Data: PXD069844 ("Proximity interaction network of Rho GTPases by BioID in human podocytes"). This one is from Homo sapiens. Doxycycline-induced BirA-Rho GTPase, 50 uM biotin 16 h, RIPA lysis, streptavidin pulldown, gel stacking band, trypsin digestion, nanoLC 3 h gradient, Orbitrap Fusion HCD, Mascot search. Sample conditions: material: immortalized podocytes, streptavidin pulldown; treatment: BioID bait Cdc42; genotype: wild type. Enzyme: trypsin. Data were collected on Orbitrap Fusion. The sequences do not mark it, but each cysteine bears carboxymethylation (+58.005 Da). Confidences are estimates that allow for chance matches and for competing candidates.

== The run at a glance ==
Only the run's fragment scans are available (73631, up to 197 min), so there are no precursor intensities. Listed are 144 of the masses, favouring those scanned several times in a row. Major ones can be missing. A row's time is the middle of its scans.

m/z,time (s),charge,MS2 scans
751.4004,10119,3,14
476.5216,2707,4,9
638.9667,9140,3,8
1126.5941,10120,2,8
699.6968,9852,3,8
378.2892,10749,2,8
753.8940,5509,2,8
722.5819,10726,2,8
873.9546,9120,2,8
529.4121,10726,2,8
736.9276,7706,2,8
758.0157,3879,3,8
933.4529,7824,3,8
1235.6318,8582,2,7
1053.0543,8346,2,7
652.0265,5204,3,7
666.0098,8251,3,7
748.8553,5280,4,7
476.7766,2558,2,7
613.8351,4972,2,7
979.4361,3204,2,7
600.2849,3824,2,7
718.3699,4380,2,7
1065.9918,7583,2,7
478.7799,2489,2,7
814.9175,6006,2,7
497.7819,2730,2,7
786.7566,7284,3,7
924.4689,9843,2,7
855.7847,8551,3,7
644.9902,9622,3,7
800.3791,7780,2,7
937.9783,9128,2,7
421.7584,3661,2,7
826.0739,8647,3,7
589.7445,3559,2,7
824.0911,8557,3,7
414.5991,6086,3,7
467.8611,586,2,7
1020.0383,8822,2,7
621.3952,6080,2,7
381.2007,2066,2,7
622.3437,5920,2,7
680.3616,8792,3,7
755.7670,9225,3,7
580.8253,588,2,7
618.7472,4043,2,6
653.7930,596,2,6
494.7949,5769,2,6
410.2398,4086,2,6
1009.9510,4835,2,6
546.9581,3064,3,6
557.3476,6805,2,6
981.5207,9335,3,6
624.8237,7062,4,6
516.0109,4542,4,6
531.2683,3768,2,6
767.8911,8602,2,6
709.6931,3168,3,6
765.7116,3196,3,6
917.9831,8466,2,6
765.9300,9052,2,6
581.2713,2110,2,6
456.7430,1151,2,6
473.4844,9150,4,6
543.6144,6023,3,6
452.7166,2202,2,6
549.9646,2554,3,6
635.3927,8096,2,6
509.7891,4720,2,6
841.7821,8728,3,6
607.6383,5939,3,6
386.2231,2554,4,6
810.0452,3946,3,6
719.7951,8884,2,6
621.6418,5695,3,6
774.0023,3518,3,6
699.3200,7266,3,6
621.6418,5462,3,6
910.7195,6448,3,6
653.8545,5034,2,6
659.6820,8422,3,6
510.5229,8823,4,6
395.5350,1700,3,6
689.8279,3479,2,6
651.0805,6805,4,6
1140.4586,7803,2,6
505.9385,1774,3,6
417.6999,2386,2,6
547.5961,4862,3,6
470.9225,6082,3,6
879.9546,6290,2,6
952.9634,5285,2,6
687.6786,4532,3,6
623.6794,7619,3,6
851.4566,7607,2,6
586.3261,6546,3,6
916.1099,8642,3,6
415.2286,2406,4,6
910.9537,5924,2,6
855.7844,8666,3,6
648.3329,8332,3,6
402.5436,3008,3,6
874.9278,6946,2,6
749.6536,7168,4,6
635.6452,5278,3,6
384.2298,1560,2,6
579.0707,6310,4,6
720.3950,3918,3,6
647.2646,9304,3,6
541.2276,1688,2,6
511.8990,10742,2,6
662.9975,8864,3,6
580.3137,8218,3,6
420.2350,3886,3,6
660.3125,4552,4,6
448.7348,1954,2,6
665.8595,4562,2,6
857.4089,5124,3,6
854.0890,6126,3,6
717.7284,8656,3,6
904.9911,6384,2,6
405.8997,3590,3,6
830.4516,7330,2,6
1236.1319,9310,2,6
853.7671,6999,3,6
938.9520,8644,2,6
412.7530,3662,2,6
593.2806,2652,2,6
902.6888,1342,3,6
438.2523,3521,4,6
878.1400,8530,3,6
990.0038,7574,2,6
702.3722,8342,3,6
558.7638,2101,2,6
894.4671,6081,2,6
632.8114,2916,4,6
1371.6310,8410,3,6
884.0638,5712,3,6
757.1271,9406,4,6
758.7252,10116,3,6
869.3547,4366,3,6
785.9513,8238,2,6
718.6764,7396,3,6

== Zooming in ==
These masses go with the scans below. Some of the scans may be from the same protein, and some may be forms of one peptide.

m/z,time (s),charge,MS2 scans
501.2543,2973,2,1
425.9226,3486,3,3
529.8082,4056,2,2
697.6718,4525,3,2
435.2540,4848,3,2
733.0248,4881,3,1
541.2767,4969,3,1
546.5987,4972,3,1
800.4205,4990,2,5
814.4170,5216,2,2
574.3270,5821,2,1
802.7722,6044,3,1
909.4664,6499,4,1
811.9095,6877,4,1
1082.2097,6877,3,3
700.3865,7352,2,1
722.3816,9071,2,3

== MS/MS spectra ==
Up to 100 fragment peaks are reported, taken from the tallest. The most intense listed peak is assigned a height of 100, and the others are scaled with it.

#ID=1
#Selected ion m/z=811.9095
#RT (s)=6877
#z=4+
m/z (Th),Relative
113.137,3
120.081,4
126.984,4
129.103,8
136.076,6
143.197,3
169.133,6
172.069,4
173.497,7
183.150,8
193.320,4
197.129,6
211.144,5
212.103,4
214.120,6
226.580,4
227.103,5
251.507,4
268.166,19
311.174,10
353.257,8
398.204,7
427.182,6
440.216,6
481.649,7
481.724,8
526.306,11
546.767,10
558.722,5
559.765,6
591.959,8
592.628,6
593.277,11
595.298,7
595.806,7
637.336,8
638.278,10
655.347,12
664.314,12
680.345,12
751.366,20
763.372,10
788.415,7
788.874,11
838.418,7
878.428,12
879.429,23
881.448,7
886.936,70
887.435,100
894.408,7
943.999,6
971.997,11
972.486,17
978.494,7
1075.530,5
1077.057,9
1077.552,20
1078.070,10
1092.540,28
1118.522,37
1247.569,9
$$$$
Peak identities: 593.277 = y5 | 664.314 = y6 +A | 1118.522 = y10 | 559.765 = y10 2+ | 1247.569 = y11 +E | 788.874 = y14 2+ +NSK | 838.418 = y15 2+ +V | 886.936 = y16 2+ +P | 971.997 = y18 2+ +GI | 1077.057 = y20 2+ +PL | 427.182 = b4 | 638.278 = b6 +PN | 751.366 = b7 +I | 879.429 = b8 +Q | 978.494 = b9 +V | 1092.540 = b10 +N | 878.428 = y16-NH3 2+ | 169.133 = int PV-CO | 183.150 = int PL-CO | 197.129 = int PV | 211.144 = int PL | 212.103 = int PN | 214.120 = int VN | 227.103 = int PE | 268.166 = int PLG | 311.174 = int VNP | 398.204 = int PVNS | 526.306 = int PVNSK | 655.347 = int PVNSKE | 887.435 = y16 2+ isotope | 1077.552 = y20 2+ isotope
Ranked matches:
  APEEPNIQVNPLGIPVNSKEPEEVATCVGR 0.98
From: Cell surface glycoprotein MUC18 (MCAM, P43121)

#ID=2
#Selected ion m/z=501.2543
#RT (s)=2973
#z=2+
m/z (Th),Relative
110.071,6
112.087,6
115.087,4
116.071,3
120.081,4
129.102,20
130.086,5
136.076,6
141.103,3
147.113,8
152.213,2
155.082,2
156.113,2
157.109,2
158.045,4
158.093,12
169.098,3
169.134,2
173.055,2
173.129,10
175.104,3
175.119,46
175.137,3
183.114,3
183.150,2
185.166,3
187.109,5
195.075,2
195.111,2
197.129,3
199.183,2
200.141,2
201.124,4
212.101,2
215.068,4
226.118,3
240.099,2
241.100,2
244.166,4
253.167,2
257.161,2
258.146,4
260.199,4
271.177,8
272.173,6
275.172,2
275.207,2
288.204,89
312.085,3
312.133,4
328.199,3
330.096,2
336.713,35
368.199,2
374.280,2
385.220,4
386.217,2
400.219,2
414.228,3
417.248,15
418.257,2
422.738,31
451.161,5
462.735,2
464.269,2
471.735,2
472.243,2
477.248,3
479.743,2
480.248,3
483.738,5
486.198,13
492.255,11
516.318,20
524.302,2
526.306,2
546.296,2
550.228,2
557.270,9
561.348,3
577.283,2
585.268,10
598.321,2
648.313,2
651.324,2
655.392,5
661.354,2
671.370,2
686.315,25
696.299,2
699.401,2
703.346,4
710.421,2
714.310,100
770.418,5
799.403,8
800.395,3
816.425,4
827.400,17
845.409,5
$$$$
Peak identities: 175.119 = y1 +R | 288.204 = y2 +I | 417.248 = y3 +E | 516.318 = y4 +V | 336.713 = y5 2+ +R | 422.738 = y7 2+ +GD | 158.045 = b1 +(+27.99)-E | 215.068 = b2 +G | 330.096 = b3 +D | 486.198 = b4 +R | 585.268 = b5 +V | 714.310 = b6 +E | 827.400 = b7 +I | 157.109 = y1-H2O | 158.093 = y1-NH3 | 271.177 = y2-NH3 | 400.219 = y3-NH3 | 655.392 = y5-NH3 | 328.199 = y5-NH3 2+ | 770.418 = y6-NH3 | 385.220 = y6-H2O 2+ | 414.228 = y7-NH3 2+ | 312.085 = b3-H2O | 696.299 = b6-H2O | 557.270 = a5 | 686.315 = a6 | 799.403 = a7 | 492.255 = parent-H2O 2+ | 173.055 = int GD | 112.087 = R-NH3 immonium
Ranked matches:
  (+27.99)-EGDRVEIR 0.85
  none of these 0.15
From: Cell surface glycoprotein MUC18 (MCAM, P43121)

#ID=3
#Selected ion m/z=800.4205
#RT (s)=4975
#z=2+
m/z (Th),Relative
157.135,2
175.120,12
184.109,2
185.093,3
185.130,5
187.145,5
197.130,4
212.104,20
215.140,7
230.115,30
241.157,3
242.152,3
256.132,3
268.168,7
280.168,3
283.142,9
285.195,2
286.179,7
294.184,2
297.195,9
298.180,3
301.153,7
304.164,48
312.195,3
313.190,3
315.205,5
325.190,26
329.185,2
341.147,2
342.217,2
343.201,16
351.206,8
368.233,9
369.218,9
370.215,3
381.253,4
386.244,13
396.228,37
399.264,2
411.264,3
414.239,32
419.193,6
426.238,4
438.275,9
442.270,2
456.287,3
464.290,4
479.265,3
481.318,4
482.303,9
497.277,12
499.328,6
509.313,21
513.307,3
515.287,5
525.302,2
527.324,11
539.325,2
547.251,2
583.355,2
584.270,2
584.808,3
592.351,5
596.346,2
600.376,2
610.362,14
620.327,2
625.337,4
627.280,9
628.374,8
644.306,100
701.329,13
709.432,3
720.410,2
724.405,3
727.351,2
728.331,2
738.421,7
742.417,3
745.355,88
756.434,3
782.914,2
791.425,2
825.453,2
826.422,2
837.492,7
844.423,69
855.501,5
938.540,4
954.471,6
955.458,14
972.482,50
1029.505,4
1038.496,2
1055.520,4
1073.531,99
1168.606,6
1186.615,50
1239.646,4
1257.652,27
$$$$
Peak identities: 175.120 = y1 +R | 304.164 = y2 +E | 419.193 = y3 +D | 547.251 = y4 +Q | 644.306 = y5 +P | 745.355 = y6 +T | 844.423 = y7 +V | 972.482 = y8 +Q | 1073.531 = y9 +T | 1186.615 = y10 +L | 1257.652 = y11 +A | 230.115 = b3 +GAT | 343.201 = b4 +L | 414.239 = b5 +A | 527.324 = b6 +L | 628.374 = b7 +T | 756.434 = b8 +Q | 855.501 = b9 +V | 627.280 = y5-NH3 | 728.331 = y6-NH3 | 954.471 = y8-H2O | 955.458 = y8-NH3 | 1055.520 = y9-H2O | 1168.606 = y10-H2O | 584.808 = y10-H2O 2+ | 1239.646 = y11-H2O | 620.327 = y11-H2O 2+ | 212.104 = b3-H2O | 325.190 = b4-H2O | 396.228 = b5-H2O | 509.313 = b6-H2O | 610.362 = b7-H2O | 738.421 = b8-H2O | 837.492 = b9-H2O | 938.540 = b10-H2O | 315.205 = a4 | 386.244 = a5 | 499.328 = a6 | 600.376 = a7 | 791.425 = parent-H2O 2+ | 157.135 = int LA-CO | 185.130 = int LA | 187.145 = int TL-CO | 197.130 = int TL-H2O | 215.140 = int TL | 268.168 = int ATL-H2O | 280.168 = int VTP-H2O | 286.179 = int ATL | 298.180 = int VTP | 329.185 = int TQV | 341.147 = int PQD | 399.264 = int TLAL | 426.238 = int QVTP | 442.270 = int LTQV
Ranked matches:
  GATLALTQVTPQDER 0.99
From: Cell surface glycoprotein MUC18 (MCAM, P43121)

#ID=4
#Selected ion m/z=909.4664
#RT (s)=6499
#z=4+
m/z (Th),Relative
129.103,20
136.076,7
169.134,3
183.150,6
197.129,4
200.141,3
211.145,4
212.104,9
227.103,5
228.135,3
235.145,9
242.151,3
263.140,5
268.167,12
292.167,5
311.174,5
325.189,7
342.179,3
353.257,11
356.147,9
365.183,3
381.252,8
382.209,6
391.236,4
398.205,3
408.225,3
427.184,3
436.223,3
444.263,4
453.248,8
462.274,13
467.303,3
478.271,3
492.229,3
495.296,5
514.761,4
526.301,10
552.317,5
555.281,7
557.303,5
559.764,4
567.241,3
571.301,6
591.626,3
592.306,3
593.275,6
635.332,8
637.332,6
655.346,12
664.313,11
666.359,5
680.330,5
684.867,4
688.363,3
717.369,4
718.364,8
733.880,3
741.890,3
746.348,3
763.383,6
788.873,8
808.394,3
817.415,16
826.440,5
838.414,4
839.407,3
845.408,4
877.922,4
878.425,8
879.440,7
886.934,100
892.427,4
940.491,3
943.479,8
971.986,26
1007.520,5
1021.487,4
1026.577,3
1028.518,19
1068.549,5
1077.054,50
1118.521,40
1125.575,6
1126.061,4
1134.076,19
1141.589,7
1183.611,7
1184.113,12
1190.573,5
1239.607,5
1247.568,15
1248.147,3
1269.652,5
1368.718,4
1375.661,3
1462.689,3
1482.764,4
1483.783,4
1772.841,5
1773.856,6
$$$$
Compared with scan 1, the neutral mass is about 390.23 Da heavier. The peaks in common include scan 1's y10, y10 2+, y11, y14 2+, y15 2+, y16 2+, y18 2+ and y20 2+. Shifted by that mass: scan 1's b4 to 817.415 (b7 here), b6 to 1028.518 (b9 here), b7 to 1141.589 (b10 here), b8 to 1269.652 (b11 here), b9 to 1368.718 (b12 here).
Peak identities: 492.229 = y4 | 593.275 = y5 +T | 664.313 = y6 +A | 763.383 = y7 +V | 892.427 = y8 +E | 1118.521 = y10 +PE | 559.764 = y10 2+ | 1247.568 = y11 +E | 1375.661 = y12 +K | 1462.689 = y13 +S | 788.873 = y14 2+ +N | 838.414 = y15 2+ +V | 1772.841 = y16 +P | 886.934 = y16 2+ | 591.626 = y16 3+ | 943.479 = y17 2+ +I | 971.986 = y18 2+ +G | 1077.054 = y20 2+ +PL | 718.364 = y20 3+ | 1134.076 = y21 2+ +N | 1183.611 = y22 2+ +V | 263.140 = b2 +VY | 391.236 = b3 +K | 462.274 = b4 +A | 688.363 = b6 +PE | 817.415 = b7 +E | 1028.518 = b9 +PN | 514.761 = b9 2+ | 1141.589 = b10 +I | 571.301 = b10 2+ | 1269.652 = b11 +Q | 635.332 = b11 2+ | 1368.718 = b12 +V | 684.867 = b12 2+ | 1482.764 = b13 +N | 741.890 = b13 2+ | 746.348 = y7-NH3 | 877.922 = y16-H2O 2+ | 878.425 = y16-NH3 2+ | 1068.549 = y20-NH3 2+ | 1125.575 = y21-NH3 2+ | 444.263 = b4-H2O | 235.145 = a2 | 169.134 = int PV-CO | 183.150 = int PL-CO | 197.129 = int PV | 200.141 = int KA | 211.145 = int PL | 212.104 = int PN | 227.103 = int PE | 228.135 = int NI | 242.151 = int IQ | 268.167 = int PLG | 292.167 = int YK | 311.174 = int VNP | 325.189 = int PNI | 342.179 = int QVN | 356.147 = int PEE | 381.252 = int PLGI | 382.209 = int NPLG | 398.205 = int PVNS | 427.184 = int APEE | 453.248 = int PNIQ | 526.301 = int PVNSK | 552.317 = int PNIQV | 567.241 = int PEEPN | 655.346 = int PVNSKE | 666.359 = int PNIQVN | 680.330 = int PEEPNI | 136.076 = Y immonium | 1184.113 = y22 2+ isotope | 1773.856 = y16 isotope
Ranked matches:
  VYKAPEEPNIQVNPLGIPVNSKEPEEVATCVGR 0.99
From: Cell surface glycoprotein MUC18 (MCAM, P43121)

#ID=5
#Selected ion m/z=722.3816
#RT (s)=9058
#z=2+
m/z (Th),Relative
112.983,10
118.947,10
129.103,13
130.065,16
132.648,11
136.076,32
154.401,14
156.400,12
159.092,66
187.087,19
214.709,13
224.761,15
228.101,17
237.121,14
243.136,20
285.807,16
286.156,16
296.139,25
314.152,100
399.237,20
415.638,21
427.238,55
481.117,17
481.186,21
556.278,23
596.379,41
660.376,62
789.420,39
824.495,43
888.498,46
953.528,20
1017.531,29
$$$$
Peak identities: 660.376 = y6 | 789.420 = y7 +E | 1017.531 = y9 +EV | 314.152 = b2 +(+27.99)-VW | 427.238 = b3 +L | 556.278 = b4 +E | 129.103 = y1-H2O | 596.379 = y6-CH4SO | 824.495 = y8-CH4SO | 953.528 = y9-CH4SO | 296.139 = b2-H2O | 286.156 = a2 | 399.237 = a3 | 243.136 = int LE | 159.092 = W immonium
Ranked matches:
  (+27.99)-VWLEVEPVGM(+15.99)LK 0.40
  none of these 0.60
From: Cell surface glycoprotein MUC18 (MCAM, P43121), if the peptide is right

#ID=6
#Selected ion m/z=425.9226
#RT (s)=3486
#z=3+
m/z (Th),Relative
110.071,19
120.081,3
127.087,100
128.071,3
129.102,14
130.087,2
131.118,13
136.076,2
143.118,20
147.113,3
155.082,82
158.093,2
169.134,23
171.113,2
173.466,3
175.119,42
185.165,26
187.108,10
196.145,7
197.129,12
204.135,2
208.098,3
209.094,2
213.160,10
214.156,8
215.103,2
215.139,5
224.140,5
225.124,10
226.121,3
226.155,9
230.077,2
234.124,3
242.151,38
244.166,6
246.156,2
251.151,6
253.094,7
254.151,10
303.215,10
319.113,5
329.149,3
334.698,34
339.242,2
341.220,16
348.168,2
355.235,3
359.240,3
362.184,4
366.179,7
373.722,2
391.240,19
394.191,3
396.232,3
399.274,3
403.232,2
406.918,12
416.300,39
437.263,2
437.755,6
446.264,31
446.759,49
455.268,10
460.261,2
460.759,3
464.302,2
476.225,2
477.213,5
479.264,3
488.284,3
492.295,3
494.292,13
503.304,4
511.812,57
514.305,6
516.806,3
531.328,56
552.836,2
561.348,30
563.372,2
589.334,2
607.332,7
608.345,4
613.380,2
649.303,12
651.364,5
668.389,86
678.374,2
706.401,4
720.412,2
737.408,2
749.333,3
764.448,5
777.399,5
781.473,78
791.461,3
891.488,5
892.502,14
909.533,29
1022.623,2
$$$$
Peak identities: 175.119 = y1 +R | 303.215 = y2 +K | 416.300 = y3 +L | 531.328 = y4 +D | 668.389 = y5 +H | 334.698 = y5 2+ | 781.473 = y6 +L | 391.240 = y6 2+ | 909.533 = y7 +Q | 455.268 = y7 2+ | 1022.623 = y8 +L | 511.812 = y8 2+ | 561.348 = y9 2+ +V | 406.918 = y10 3+ +P | 155.082 = b2 +GP | 254.151 = b3 +V | 158.093 = y1-NH3 | 399.274 = y3-NH3 | 514.305 = y4-NH3 | 651.364 = y5-NH3 | 764.448 = y6-NH3 | 892.502 = y7-NH3 | 446.264 = y7-H2O 2+ | 446.759 = y7-NH3 2+ | 503.304 = y8-NH3 2+ | 552.836 = y9-NH3 2+ | 127.087 = a2 | 226.155 = a3 | 169.134 = int PV-CO | 185.165 = int VL-CO | 197.129 = int PV | 213.160 = int VL | 214.156 = int LQ-CO | 242.151 = int LQ | 251.151 = int LH | 253.094 = int HD | 341.220 = int VLQ | 355.235 = int LQL | 366.179 = int LHD | 479.264 = int LHDL | 492.295 = int LQLH | 110.071 = H immonium
Ranked matches:
  GPVLQLHDLKR 0.99
From: Cell surface glycoprotein MUC18 (MCAM, P43121)

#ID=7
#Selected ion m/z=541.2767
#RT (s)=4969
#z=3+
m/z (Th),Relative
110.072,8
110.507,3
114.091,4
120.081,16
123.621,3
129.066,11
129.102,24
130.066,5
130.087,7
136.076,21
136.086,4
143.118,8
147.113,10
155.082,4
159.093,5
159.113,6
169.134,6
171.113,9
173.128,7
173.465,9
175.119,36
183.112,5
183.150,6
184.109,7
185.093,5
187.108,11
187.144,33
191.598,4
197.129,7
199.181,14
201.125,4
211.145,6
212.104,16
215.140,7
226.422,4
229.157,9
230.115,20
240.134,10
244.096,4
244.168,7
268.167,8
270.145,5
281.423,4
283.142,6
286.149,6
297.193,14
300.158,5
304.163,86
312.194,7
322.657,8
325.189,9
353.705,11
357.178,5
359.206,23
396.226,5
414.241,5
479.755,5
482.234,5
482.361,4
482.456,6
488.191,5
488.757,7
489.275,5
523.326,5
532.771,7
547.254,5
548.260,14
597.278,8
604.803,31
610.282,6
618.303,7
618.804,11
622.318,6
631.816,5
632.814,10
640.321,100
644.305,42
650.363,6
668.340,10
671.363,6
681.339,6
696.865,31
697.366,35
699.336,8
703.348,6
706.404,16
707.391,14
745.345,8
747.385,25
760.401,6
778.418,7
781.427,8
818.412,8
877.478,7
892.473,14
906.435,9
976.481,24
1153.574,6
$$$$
Peak identities: no assignments
Ranked matches: unidentified

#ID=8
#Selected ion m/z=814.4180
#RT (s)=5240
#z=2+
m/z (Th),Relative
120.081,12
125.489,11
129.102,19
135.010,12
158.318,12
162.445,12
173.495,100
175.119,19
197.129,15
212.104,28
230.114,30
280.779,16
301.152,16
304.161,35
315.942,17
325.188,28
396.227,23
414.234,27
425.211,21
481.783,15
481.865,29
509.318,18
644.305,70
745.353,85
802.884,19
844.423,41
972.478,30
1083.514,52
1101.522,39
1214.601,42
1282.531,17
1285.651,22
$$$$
Compared with scan 3, this peptide measures about 28.00 Da heavier. Shared peaks include that scan's b3, b5, y1, y2, y5, y6, y7 and y8. Shifted by that mass: that scan's y9 to 1101.522, y10 to 1214.601, y11 to 1285.651.
Peak identities: 175.119 = y1 +R | 304.161 = y2 +E | 644.305 = y5 +PQD | 745.353 = y6 +T | 844.423 = y7 +V | 972.478 = y8 +Q | 1101.522 = y9 +T(+27.99) | 1214.601 = y10 +L | 1285.651 = y11 +A | 230.114 = b3 +GAT | 414.234 = b5 +LA | 1083.514 = y9-H2O | 212.104 = b3-H2O | 325.188 = b4-H2O | 396.227 = b5-H2O | 509.318 = b6-H2O
Ranked matches:
  GATLALT(+27.99)QVTPQDER 0.90
From: Cell surface glycoprotein MUC18 (MCAM, P43121)

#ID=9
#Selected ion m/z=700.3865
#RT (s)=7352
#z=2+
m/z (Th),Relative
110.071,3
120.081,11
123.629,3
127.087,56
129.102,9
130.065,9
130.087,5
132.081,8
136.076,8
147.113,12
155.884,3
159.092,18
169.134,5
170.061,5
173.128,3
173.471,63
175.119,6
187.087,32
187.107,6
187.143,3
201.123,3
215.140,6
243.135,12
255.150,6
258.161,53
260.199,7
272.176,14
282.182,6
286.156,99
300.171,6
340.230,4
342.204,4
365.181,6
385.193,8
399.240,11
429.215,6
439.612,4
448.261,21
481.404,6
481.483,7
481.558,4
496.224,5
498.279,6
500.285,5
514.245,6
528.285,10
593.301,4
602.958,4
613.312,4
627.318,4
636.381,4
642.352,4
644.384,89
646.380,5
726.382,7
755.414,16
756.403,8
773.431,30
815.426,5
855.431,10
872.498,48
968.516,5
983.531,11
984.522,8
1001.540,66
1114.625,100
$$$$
Peak identities: 147.113 = y1 +K | 260.199 = y2 +L | 448.261 = y4 +GM | 644.384 = y6 +PV | 773.431 = y7 +E | 872.498 = y8 +V | 1001.540 = y9 +E | 1114.625 = y10 +L | 286.156 = b2 +VW | 399.240 = b3 +L | 528.285 = b4 +E | 756.403 = b6 +VE | 129.102 = y1-H2O | 130.087 = y1-NH3 | 755.414 = y7-H2O | 983.531 = y9-H2O | 984.522 = y9-NH3 | 258.161 = a2 | 215.140 = int LE-CO | 243.135 = int LE | 272.176 = int WL-CO | 300.171 = int WL | 342.204 = int LEV | 385.193 = int PVGM | 429.215 = int WLE | 498.279 = int PVGML | 159.092 = W immonium
Ranked matches:
  VWLEVEPVGMLK 0.99
From: Cell surface glycoprotein MUC18 (MCAM, P43121)

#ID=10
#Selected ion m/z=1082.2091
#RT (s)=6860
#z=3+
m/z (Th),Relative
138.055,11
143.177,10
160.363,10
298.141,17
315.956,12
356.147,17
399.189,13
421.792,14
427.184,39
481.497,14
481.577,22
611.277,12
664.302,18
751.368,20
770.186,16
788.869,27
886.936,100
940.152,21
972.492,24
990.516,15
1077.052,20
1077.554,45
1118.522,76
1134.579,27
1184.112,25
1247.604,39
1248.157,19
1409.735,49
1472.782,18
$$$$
Same neutral mass as scan 1, in a different charge state and at about the same time. Recurring here: that scan's b4, b7, y6, y10, y14 2+, y16 2+ and y20 2+.
Peak identities: 664.302 = y6 | 1118.522 = y10 | 788.869 = y14 2+ | 886.936 = y16 2+ +PV | 1077.052 = y20 2+ | 1409.735 = y26 2+ | 298.141 = b3 +APE | 427.184 = b4 +E | 751.368 = b7 +PNI | 1472.782 = b14 | 399.189 = a4 | 356.147 = int PEE | 1077.554 = y20 2+ isotope
Ranked matches:
  APEEPNIQVNPLGIPVNSKEPEEVATCVGR 0.90
From: Cell surface glycoprotein MUC18 (MCAM, P43121)

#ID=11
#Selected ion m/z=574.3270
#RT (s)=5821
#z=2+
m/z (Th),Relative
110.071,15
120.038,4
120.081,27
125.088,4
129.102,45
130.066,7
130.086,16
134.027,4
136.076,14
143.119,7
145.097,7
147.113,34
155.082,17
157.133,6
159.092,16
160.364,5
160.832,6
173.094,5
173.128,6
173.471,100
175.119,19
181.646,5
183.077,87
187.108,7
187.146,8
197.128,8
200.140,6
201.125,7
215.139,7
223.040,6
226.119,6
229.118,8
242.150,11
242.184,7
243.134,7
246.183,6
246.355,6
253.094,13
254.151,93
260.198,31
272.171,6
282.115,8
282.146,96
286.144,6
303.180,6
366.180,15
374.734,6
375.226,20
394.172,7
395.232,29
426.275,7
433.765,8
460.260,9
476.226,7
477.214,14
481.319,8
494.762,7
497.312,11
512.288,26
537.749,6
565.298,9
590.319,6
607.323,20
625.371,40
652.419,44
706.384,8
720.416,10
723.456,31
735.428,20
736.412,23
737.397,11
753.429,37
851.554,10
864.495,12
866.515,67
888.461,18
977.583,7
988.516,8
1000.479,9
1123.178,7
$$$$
Peak identities: 147.113 = y1 +K | 260.198 = y2 +L | 375.226 = y3 +D | 512.288 = y4 +H | 625.371 = y5 +L | 753.429 = y6 +Q | 866.515 = y7 +L | 433.765 = y7 2+ | 183.077 = b2 +(+27.99)-GP | 282.146 = b3 +V | 395.232 = b4 +L | 888.461 = b8 | 129.102 = y1-H2O | 130.086 = y1-NH3 | 155.082 = a2 | 254.151 = a3 | 197.128 = int PV | 201.125 = int DL-CO | 229.118 = int DL | 242.150 = int LQ | 253.094 = int HD | 366.180 = int LHD | 110.071 = H immonium
Ranked matches:
  (+27.99)-GPVLQLHDLK 0.85
  none of these 0.15
From: Cell surface glycoprotein MUC18 (MCAM, P43121)

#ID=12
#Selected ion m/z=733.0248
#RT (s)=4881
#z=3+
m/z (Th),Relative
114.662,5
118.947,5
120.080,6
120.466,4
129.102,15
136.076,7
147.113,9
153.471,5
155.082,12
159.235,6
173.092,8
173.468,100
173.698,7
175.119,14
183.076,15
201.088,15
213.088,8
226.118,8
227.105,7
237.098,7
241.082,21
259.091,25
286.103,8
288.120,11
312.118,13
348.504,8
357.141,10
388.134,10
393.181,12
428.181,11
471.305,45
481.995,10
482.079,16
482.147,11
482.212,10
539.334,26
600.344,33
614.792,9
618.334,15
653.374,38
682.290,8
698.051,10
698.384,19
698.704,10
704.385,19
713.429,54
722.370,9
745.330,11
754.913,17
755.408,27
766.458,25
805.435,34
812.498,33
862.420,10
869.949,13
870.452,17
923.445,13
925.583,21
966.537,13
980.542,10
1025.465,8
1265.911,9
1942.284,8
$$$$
Peak identities: 147.113 = y1 +K | 471.305 = y4 +PAR | 600.344 = y5 +E | 713.429 = y6 +L | 812.498 = y7 +V | 925.583 = y8 +L | 704.385 = y13 2+ | 754.913 = y14 2+ +T | 805.435 = y15 2+ +T | 869.949 = y16 2+ +E | 201.088 = b2 +EA | 129.102 = y1-H2O | 183.076 = b2-H2O | 312.118 = b3-H2O | 173.092 = a2 | 388.134 = int EEE | 870.452 = y16 2+ isotope
Ranked matches:
  EAEEETTNDN(-17.03)GVLVLEPARK 0.35
  EAEEETTN(-17.03)DNGVLVLEPARK 0.35
  none of these 0.30
The site of the modification is ambiguous.
From: Cell surface glycoprotein MUC18 (MCAM, P43121), if the peptide is right

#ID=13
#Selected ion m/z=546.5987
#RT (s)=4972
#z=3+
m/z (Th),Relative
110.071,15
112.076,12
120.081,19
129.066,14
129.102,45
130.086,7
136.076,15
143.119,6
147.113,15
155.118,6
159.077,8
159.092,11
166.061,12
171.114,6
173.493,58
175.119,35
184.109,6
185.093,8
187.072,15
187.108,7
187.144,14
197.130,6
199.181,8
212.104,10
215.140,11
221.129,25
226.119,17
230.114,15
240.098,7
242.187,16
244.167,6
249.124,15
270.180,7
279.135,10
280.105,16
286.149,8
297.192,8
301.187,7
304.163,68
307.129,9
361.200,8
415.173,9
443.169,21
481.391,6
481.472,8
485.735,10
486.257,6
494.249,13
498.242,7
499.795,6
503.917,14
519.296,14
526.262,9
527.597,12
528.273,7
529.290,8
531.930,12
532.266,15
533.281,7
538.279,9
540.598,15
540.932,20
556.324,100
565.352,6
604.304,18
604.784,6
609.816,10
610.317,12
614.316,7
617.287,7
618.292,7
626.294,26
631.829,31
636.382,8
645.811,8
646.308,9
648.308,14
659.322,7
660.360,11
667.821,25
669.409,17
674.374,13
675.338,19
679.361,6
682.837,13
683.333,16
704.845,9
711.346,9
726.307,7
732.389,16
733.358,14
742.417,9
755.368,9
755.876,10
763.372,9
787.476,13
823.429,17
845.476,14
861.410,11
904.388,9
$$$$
Peak identities: 175.119 = y1 +R | 304.163 = y2 +E | 648.308 = y11 2+ | 704.845 = y12 2+ +L | 755.368 = y13 2+ +T | 503.917 = y13 3+ | 527.597 = y14 3+ +A | 129.066 = b2 +GA | 230.114 = b3 +T | 286.149 = y2-H2O | 212.104 = b3-H2O | 540.598 = parent-H2O 3+ | 540.932 = parent-NH3 3+ | 755.876 = y13 2+ isotope
Ranked matches:
  GATLALTQVTPQDER + a calcium ion in place of two protons (+37.947 Da) (site open) 0.30
  none of these 0.70
From: Cell surface glycoprotein MUC18 (MCAM, P43121), if the peptide is right

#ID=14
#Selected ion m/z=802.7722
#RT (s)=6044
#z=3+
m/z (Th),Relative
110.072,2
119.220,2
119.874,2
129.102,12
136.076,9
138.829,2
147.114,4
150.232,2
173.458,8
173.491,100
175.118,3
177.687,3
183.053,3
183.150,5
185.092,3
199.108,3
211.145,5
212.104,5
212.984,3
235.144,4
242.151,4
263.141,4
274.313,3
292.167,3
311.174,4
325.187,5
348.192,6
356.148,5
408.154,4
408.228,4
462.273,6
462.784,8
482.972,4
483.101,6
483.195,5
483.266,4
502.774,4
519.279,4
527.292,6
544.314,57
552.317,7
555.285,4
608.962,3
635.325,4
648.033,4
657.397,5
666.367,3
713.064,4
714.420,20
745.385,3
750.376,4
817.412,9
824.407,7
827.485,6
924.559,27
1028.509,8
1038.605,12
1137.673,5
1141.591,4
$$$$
Compared with scan 4, the neutral mass is about 1228.54 Da lighter. Shared peaks include that scan's b2, b4, b7, b9, b10 and b11 2+. Moved by the same mass, divided by the ion's charge: scan 4's y12 to 147.114 (y1 here), y20 2+ to 462.784 (y9 2+ here).
Peak identities: 147.114 = y1 +K | 348.192 = y3 +NS | 544.314 = y5 +PV | 657.397 = y6 +I | 714.420 = y7 +G | 924.559 = y9 +PL | 462.784 = y9 2+ | 1038.605 = y10 +N | 1137.673 = y11 +V | 263.141 = b2 +VY | 462.273 = b4 +KA | 817.412 = b7 +PEE | 1028.509 = b9 +PN | 1141.591 = b10 +I | 635.325 = b11 2+ +Q | 129.102 = y1-H2O | 527.292 = y5-NH3 | 235.144 = a2 | 183.150 = int PL-CO | 211.145 = int PL | 212.104 = int PN | 242.151 = int IQ | 292.167 = int YK | 311.174 = int VNP | 325.187 = int PNI | 356.148 = int PEE | 552.317 = int PNIQV | 136.076 = Y immonium
Ranked matches:
  VYKAPEEPNIQVNPLGIPVNSK 0.99
From: Cell surface glycoprotein MUC18 (MCAM, P43121)

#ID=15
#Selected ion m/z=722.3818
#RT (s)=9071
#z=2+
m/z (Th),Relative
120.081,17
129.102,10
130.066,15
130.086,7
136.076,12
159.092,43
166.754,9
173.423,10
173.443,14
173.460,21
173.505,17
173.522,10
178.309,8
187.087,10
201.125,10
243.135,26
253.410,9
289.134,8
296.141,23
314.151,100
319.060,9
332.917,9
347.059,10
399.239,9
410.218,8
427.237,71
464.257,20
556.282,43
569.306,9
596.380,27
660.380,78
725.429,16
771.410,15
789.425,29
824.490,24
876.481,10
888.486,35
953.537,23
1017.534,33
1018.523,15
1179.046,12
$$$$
Peak identities: 464.257 = y4 | 660.380 = y6 +PV | 789.425 = y7 +E | 888.486 = y8 +V | 1017.534 = y9 +E | 314.151 = b2 +(+27.99)-VW | 427.237 = b3 +L | 556.282 = b4 +E | 129.102 = y1-H2O | 130.086 = y1-NH3 | 596.380 = y6-CH4SO | 725.429 = y7-CH4SO | 771.410 = y7-H2O | 824.490 = y8-CH4SO | 953.537 = y9-CH4SO | 296.141 = b2-H2O | 399.239 = a3 | 243.135 = int LE | 159.092 = W immonium
Ranked matches:
  (+27.99)-VWLEVEPVGM(+15.99)LK 0.90
From: Cell surface glycoprotein MUC18 (MCAM, P43121)

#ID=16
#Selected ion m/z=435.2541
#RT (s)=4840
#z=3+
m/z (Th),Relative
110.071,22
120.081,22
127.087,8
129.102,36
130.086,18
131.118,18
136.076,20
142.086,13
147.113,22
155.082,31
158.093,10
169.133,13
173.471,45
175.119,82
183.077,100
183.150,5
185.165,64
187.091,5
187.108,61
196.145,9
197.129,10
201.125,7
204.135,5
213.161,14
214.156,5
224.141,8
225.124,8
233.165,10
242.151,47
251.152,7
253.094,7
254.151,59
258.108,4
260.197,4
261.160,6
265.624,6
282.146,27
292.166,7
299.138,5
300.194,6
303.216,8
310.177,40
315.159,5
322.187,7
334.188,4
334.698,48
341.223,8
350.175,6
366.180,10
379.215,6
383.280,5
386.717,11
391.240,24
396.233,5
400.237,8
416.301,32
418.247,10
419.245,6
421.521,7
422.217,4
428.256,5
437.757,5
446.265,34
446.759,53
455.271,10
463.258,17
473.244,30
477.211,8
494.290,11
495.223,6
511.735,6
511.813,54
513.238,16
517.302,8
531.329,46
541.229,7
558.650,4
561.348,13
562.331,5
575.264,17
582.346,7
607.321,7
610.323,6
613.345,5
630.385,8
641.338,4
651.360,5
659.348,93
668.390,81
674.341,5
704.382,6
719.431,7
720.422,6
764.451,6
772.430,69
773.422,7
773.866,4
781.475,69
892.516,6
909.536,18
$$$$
Compared with scan 6, the neutral mass is about 27.99 Da heavier. Shared peaks include scan 6's y5, y5 2+, y6, y6 2+, y7, y7 2+, y8 2+ and y9 2+. Shifted by that mass: scan 6's b2 to 183.077, b3 to 282.146.
Peak identities: 175.119 = y1 +R | 303.216 = y2 +K | 416.301 = y3 +L | 531.329 = y4 +D | 668.390 = y5 +H | 334.698 = y5 2+ | 781.475 = y6 +L | 391.240 = y6 2+ | 909.536 = y7 +Q | 455.271 = y7 2+ | 511.813 = y8 2+ +L | 561.348 = y9 2+ +V | 183.077 = b2 +(+27.99)-GP | 282.146 = b3 +V | 158.093 = y1-NH3 | 651.360 = y5-NH3 | 764.451 = y6-NH3 | 446.265 = y7-H2O 2+ | 446.759 = y7-NH3 2+ | 155.082 = a2 | 254.151 = a3 | 169.133 = int PV-CO | 185.165 = int VL-CO | 197.129 = int PV | 213.161 = int VL | 214.156 = int LQ-CO | 242.151 = int LQ | 251.152 = int LH | 253.094 = int HD | 341.223 = int VLQ | 366.180 = int LHD | 110.071 = H immonium
Ranked matches:
  (+27.99)-GPVLQLHDLKR 0.75
  none of these 0.25
From: Cell surface glycoprotein MUC18 (MCAM, P43121), if the peptide is right

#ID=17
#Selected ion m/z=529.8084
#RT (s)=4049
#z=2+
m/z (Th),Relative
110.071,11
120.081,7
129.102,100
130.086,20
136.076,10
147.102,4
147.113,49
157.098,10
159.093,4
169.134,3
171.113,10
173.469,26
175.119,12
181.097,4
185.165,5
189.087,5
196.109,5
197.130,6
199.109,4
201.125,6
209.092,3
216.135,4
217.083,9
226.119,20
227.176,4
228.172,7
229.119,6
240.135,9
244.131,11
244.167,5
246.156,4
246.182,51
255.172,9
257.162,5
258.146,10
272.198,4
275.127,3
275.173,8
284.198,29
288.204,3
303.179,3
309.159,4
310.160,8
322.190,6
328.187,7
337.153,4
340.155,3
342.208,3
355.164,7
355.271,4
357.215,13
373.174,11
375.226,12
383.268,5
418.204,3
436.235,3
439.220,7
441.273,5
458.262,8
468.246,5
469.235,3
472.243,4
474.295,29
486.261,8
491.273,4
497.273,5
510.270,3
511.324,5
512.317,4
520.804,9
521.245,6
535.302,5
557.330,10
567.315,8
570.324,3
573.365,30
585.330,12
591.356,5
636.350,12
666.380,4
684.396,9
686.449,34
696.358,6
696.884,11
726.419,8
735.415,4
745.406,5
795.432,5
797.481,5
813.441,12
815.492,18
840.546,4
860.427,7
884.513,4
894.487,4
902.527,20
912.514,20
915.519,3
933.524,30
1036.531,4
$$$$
Peak identities: 147.113 = y1 +K | 246.182 = y2 +V | 375.226 = y3 +E | 474.295 = y4 +V | 573.365 = y5 +V | 686.449 = y6 +L | 815.492 = y7 +E | 902.527 = y8 +S | 157.098 = b1 +(+27.99)-K | 244.131 = b2 +S | 373.174 = b3 +E | 486.261 = b4 +L | 585.330 = b5 +V | 684.396 = b6 +V | 813.441 = b7 +E | 912.514 = b8 +V | 130.086 = y1-NH3 | 228.172 = y2-H2O | 357.215 = y3-H2O | 797.481 = y7-H2O | 884.513 = y8-H2O | 226.119 = b2-H2O | 355.164 = b3-H2O | 468.246 = b4-H2O | 469.235 = b4-NH3 | 567.315 = b5-H2O | 666.380 = b6-H2O | 795.432 = b7-H2O | 129.102 = a1 | 216.135 = a2 | 458.262 = a4 | 557.330 = a5 | 520.804 = parent-H2O 2+ | 189.087 = int SE-CO | 201.125 = int VE-CO | 217.083 = int SE | 229.119 = int VE | 328.187 = int VVE | 441.273 = int ELVV
Ranked matches:
  (+27.99)-KSELVVEVK 0.90
From: Cell surface glycoprotein MUC18 (MCAM, P43121)

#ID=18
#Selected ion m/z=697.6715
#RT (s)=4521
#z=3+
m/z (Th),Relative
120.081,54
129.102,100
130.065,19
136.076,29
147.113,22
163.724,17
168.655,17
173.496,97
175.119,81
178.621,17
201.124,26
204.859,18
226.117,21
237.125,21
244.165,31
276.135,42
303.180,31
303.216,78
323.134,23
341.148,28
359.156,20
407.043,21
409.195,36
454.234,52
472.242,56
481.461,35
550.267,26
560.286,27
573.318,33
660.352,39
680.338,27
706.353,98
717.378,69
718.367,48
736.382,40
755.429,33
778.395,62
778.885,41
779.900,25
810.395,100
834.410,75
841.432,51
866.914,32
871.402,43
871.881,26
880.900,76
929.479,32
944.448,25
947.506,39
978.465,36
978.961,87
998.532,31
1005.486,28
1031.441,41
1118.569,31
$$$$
Peak identities: 175.119 = y1 +R | 303.216 = y2 +K | 706.353 = y7 | 834.410 = y8 +Q | 947.506 = y9 +L | 810.395 = y15 2+ | 359.156 = b3 +(+27.99)-SDK | 472.242 = b4 +L | 1031.441 = b9 | 409.195 = y8-NH3 2+ | 929.479 = y9-H2O | 778.395 = y15-CH4SO 2+ | 341.148 = b3-H2O | 454.234 = b4-H2O | 680.338 = b6-H2O
Ranked matches:
  (+27.99)-SDKLPEEM(+15.99)GLLQGSSGDKR 0.35
  none of these 0.65
From: Cell surface glycoprotein MUC18 (MCAM, P43121), if the peptide is right

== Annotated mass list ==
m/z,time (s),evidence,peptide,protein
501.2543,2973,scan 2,(+27.99)-EGDRVEIR,MCAM
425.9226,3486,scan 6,GPVLQLHDLKR,MCAM
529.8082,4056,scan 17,(+27.99)-KSELVVEVK,MCAM
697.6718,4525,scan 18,(+27.99)-SDKLPEEM(+15.99)GLLQGSSGDKR (only a guess),"MCAM, if the peptide is right"
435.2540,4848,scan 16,(+27.99)-GPVLQLHDLKR (uncertain),"MCAM, if the peptide is right"
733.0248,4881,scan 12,EAEEETTNDN(-17.03)GVLVLEPARK (only a guess),"MCAM, if the peptide is right"
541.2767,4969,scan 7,no label,-
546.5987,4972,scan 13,"GATLALTQVTPQDER and a calcium ion in place of two protons (+37.947 Da), position not fixed by the fragments (only a guess)","MCAM, if the peptide is right"
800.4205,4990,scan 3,GATLALTQVTPQDER,MCAM
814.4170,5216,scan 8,GATLALT(+27.99)QVTPQDER,MCAM
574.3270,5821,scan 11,(+27.99)-GPVLQLHDLK,MCAM
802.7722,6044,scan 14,VYKAPEEPNIQVNPLGIPVNSK,MCAM
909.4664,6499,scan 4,VYKAPEEPNIQVNPLGIPVNSKEPEEVATCVGR,MCAM
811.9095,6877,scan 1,APEEPNIQVNPLGIPVNSKEPEEVATCVGR,MCAM
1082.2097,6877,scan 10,APEEPNIQVNPLGIPVNSKEPEEVATCVGR,MCAM
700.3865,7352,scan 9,VWLEVEPVGMLK,MCAM
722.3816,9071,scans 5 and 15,(+27.99)-VWLEVEPVGM(+15.99)LK,MCAM

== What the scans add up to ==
- Scans 1, 2, 3, 4, 6, 8, 9, 10, 11, 14, 15 and 17: 9 peptides of Cell surface glycoprotein MUC18 (MCAM, P43121). These scans cover residues 98-112, 132-164, 252-271, 389-399 and 605-613 of its 646 residues. Scans 5, 12, 13, 16 and 18 may belong here too.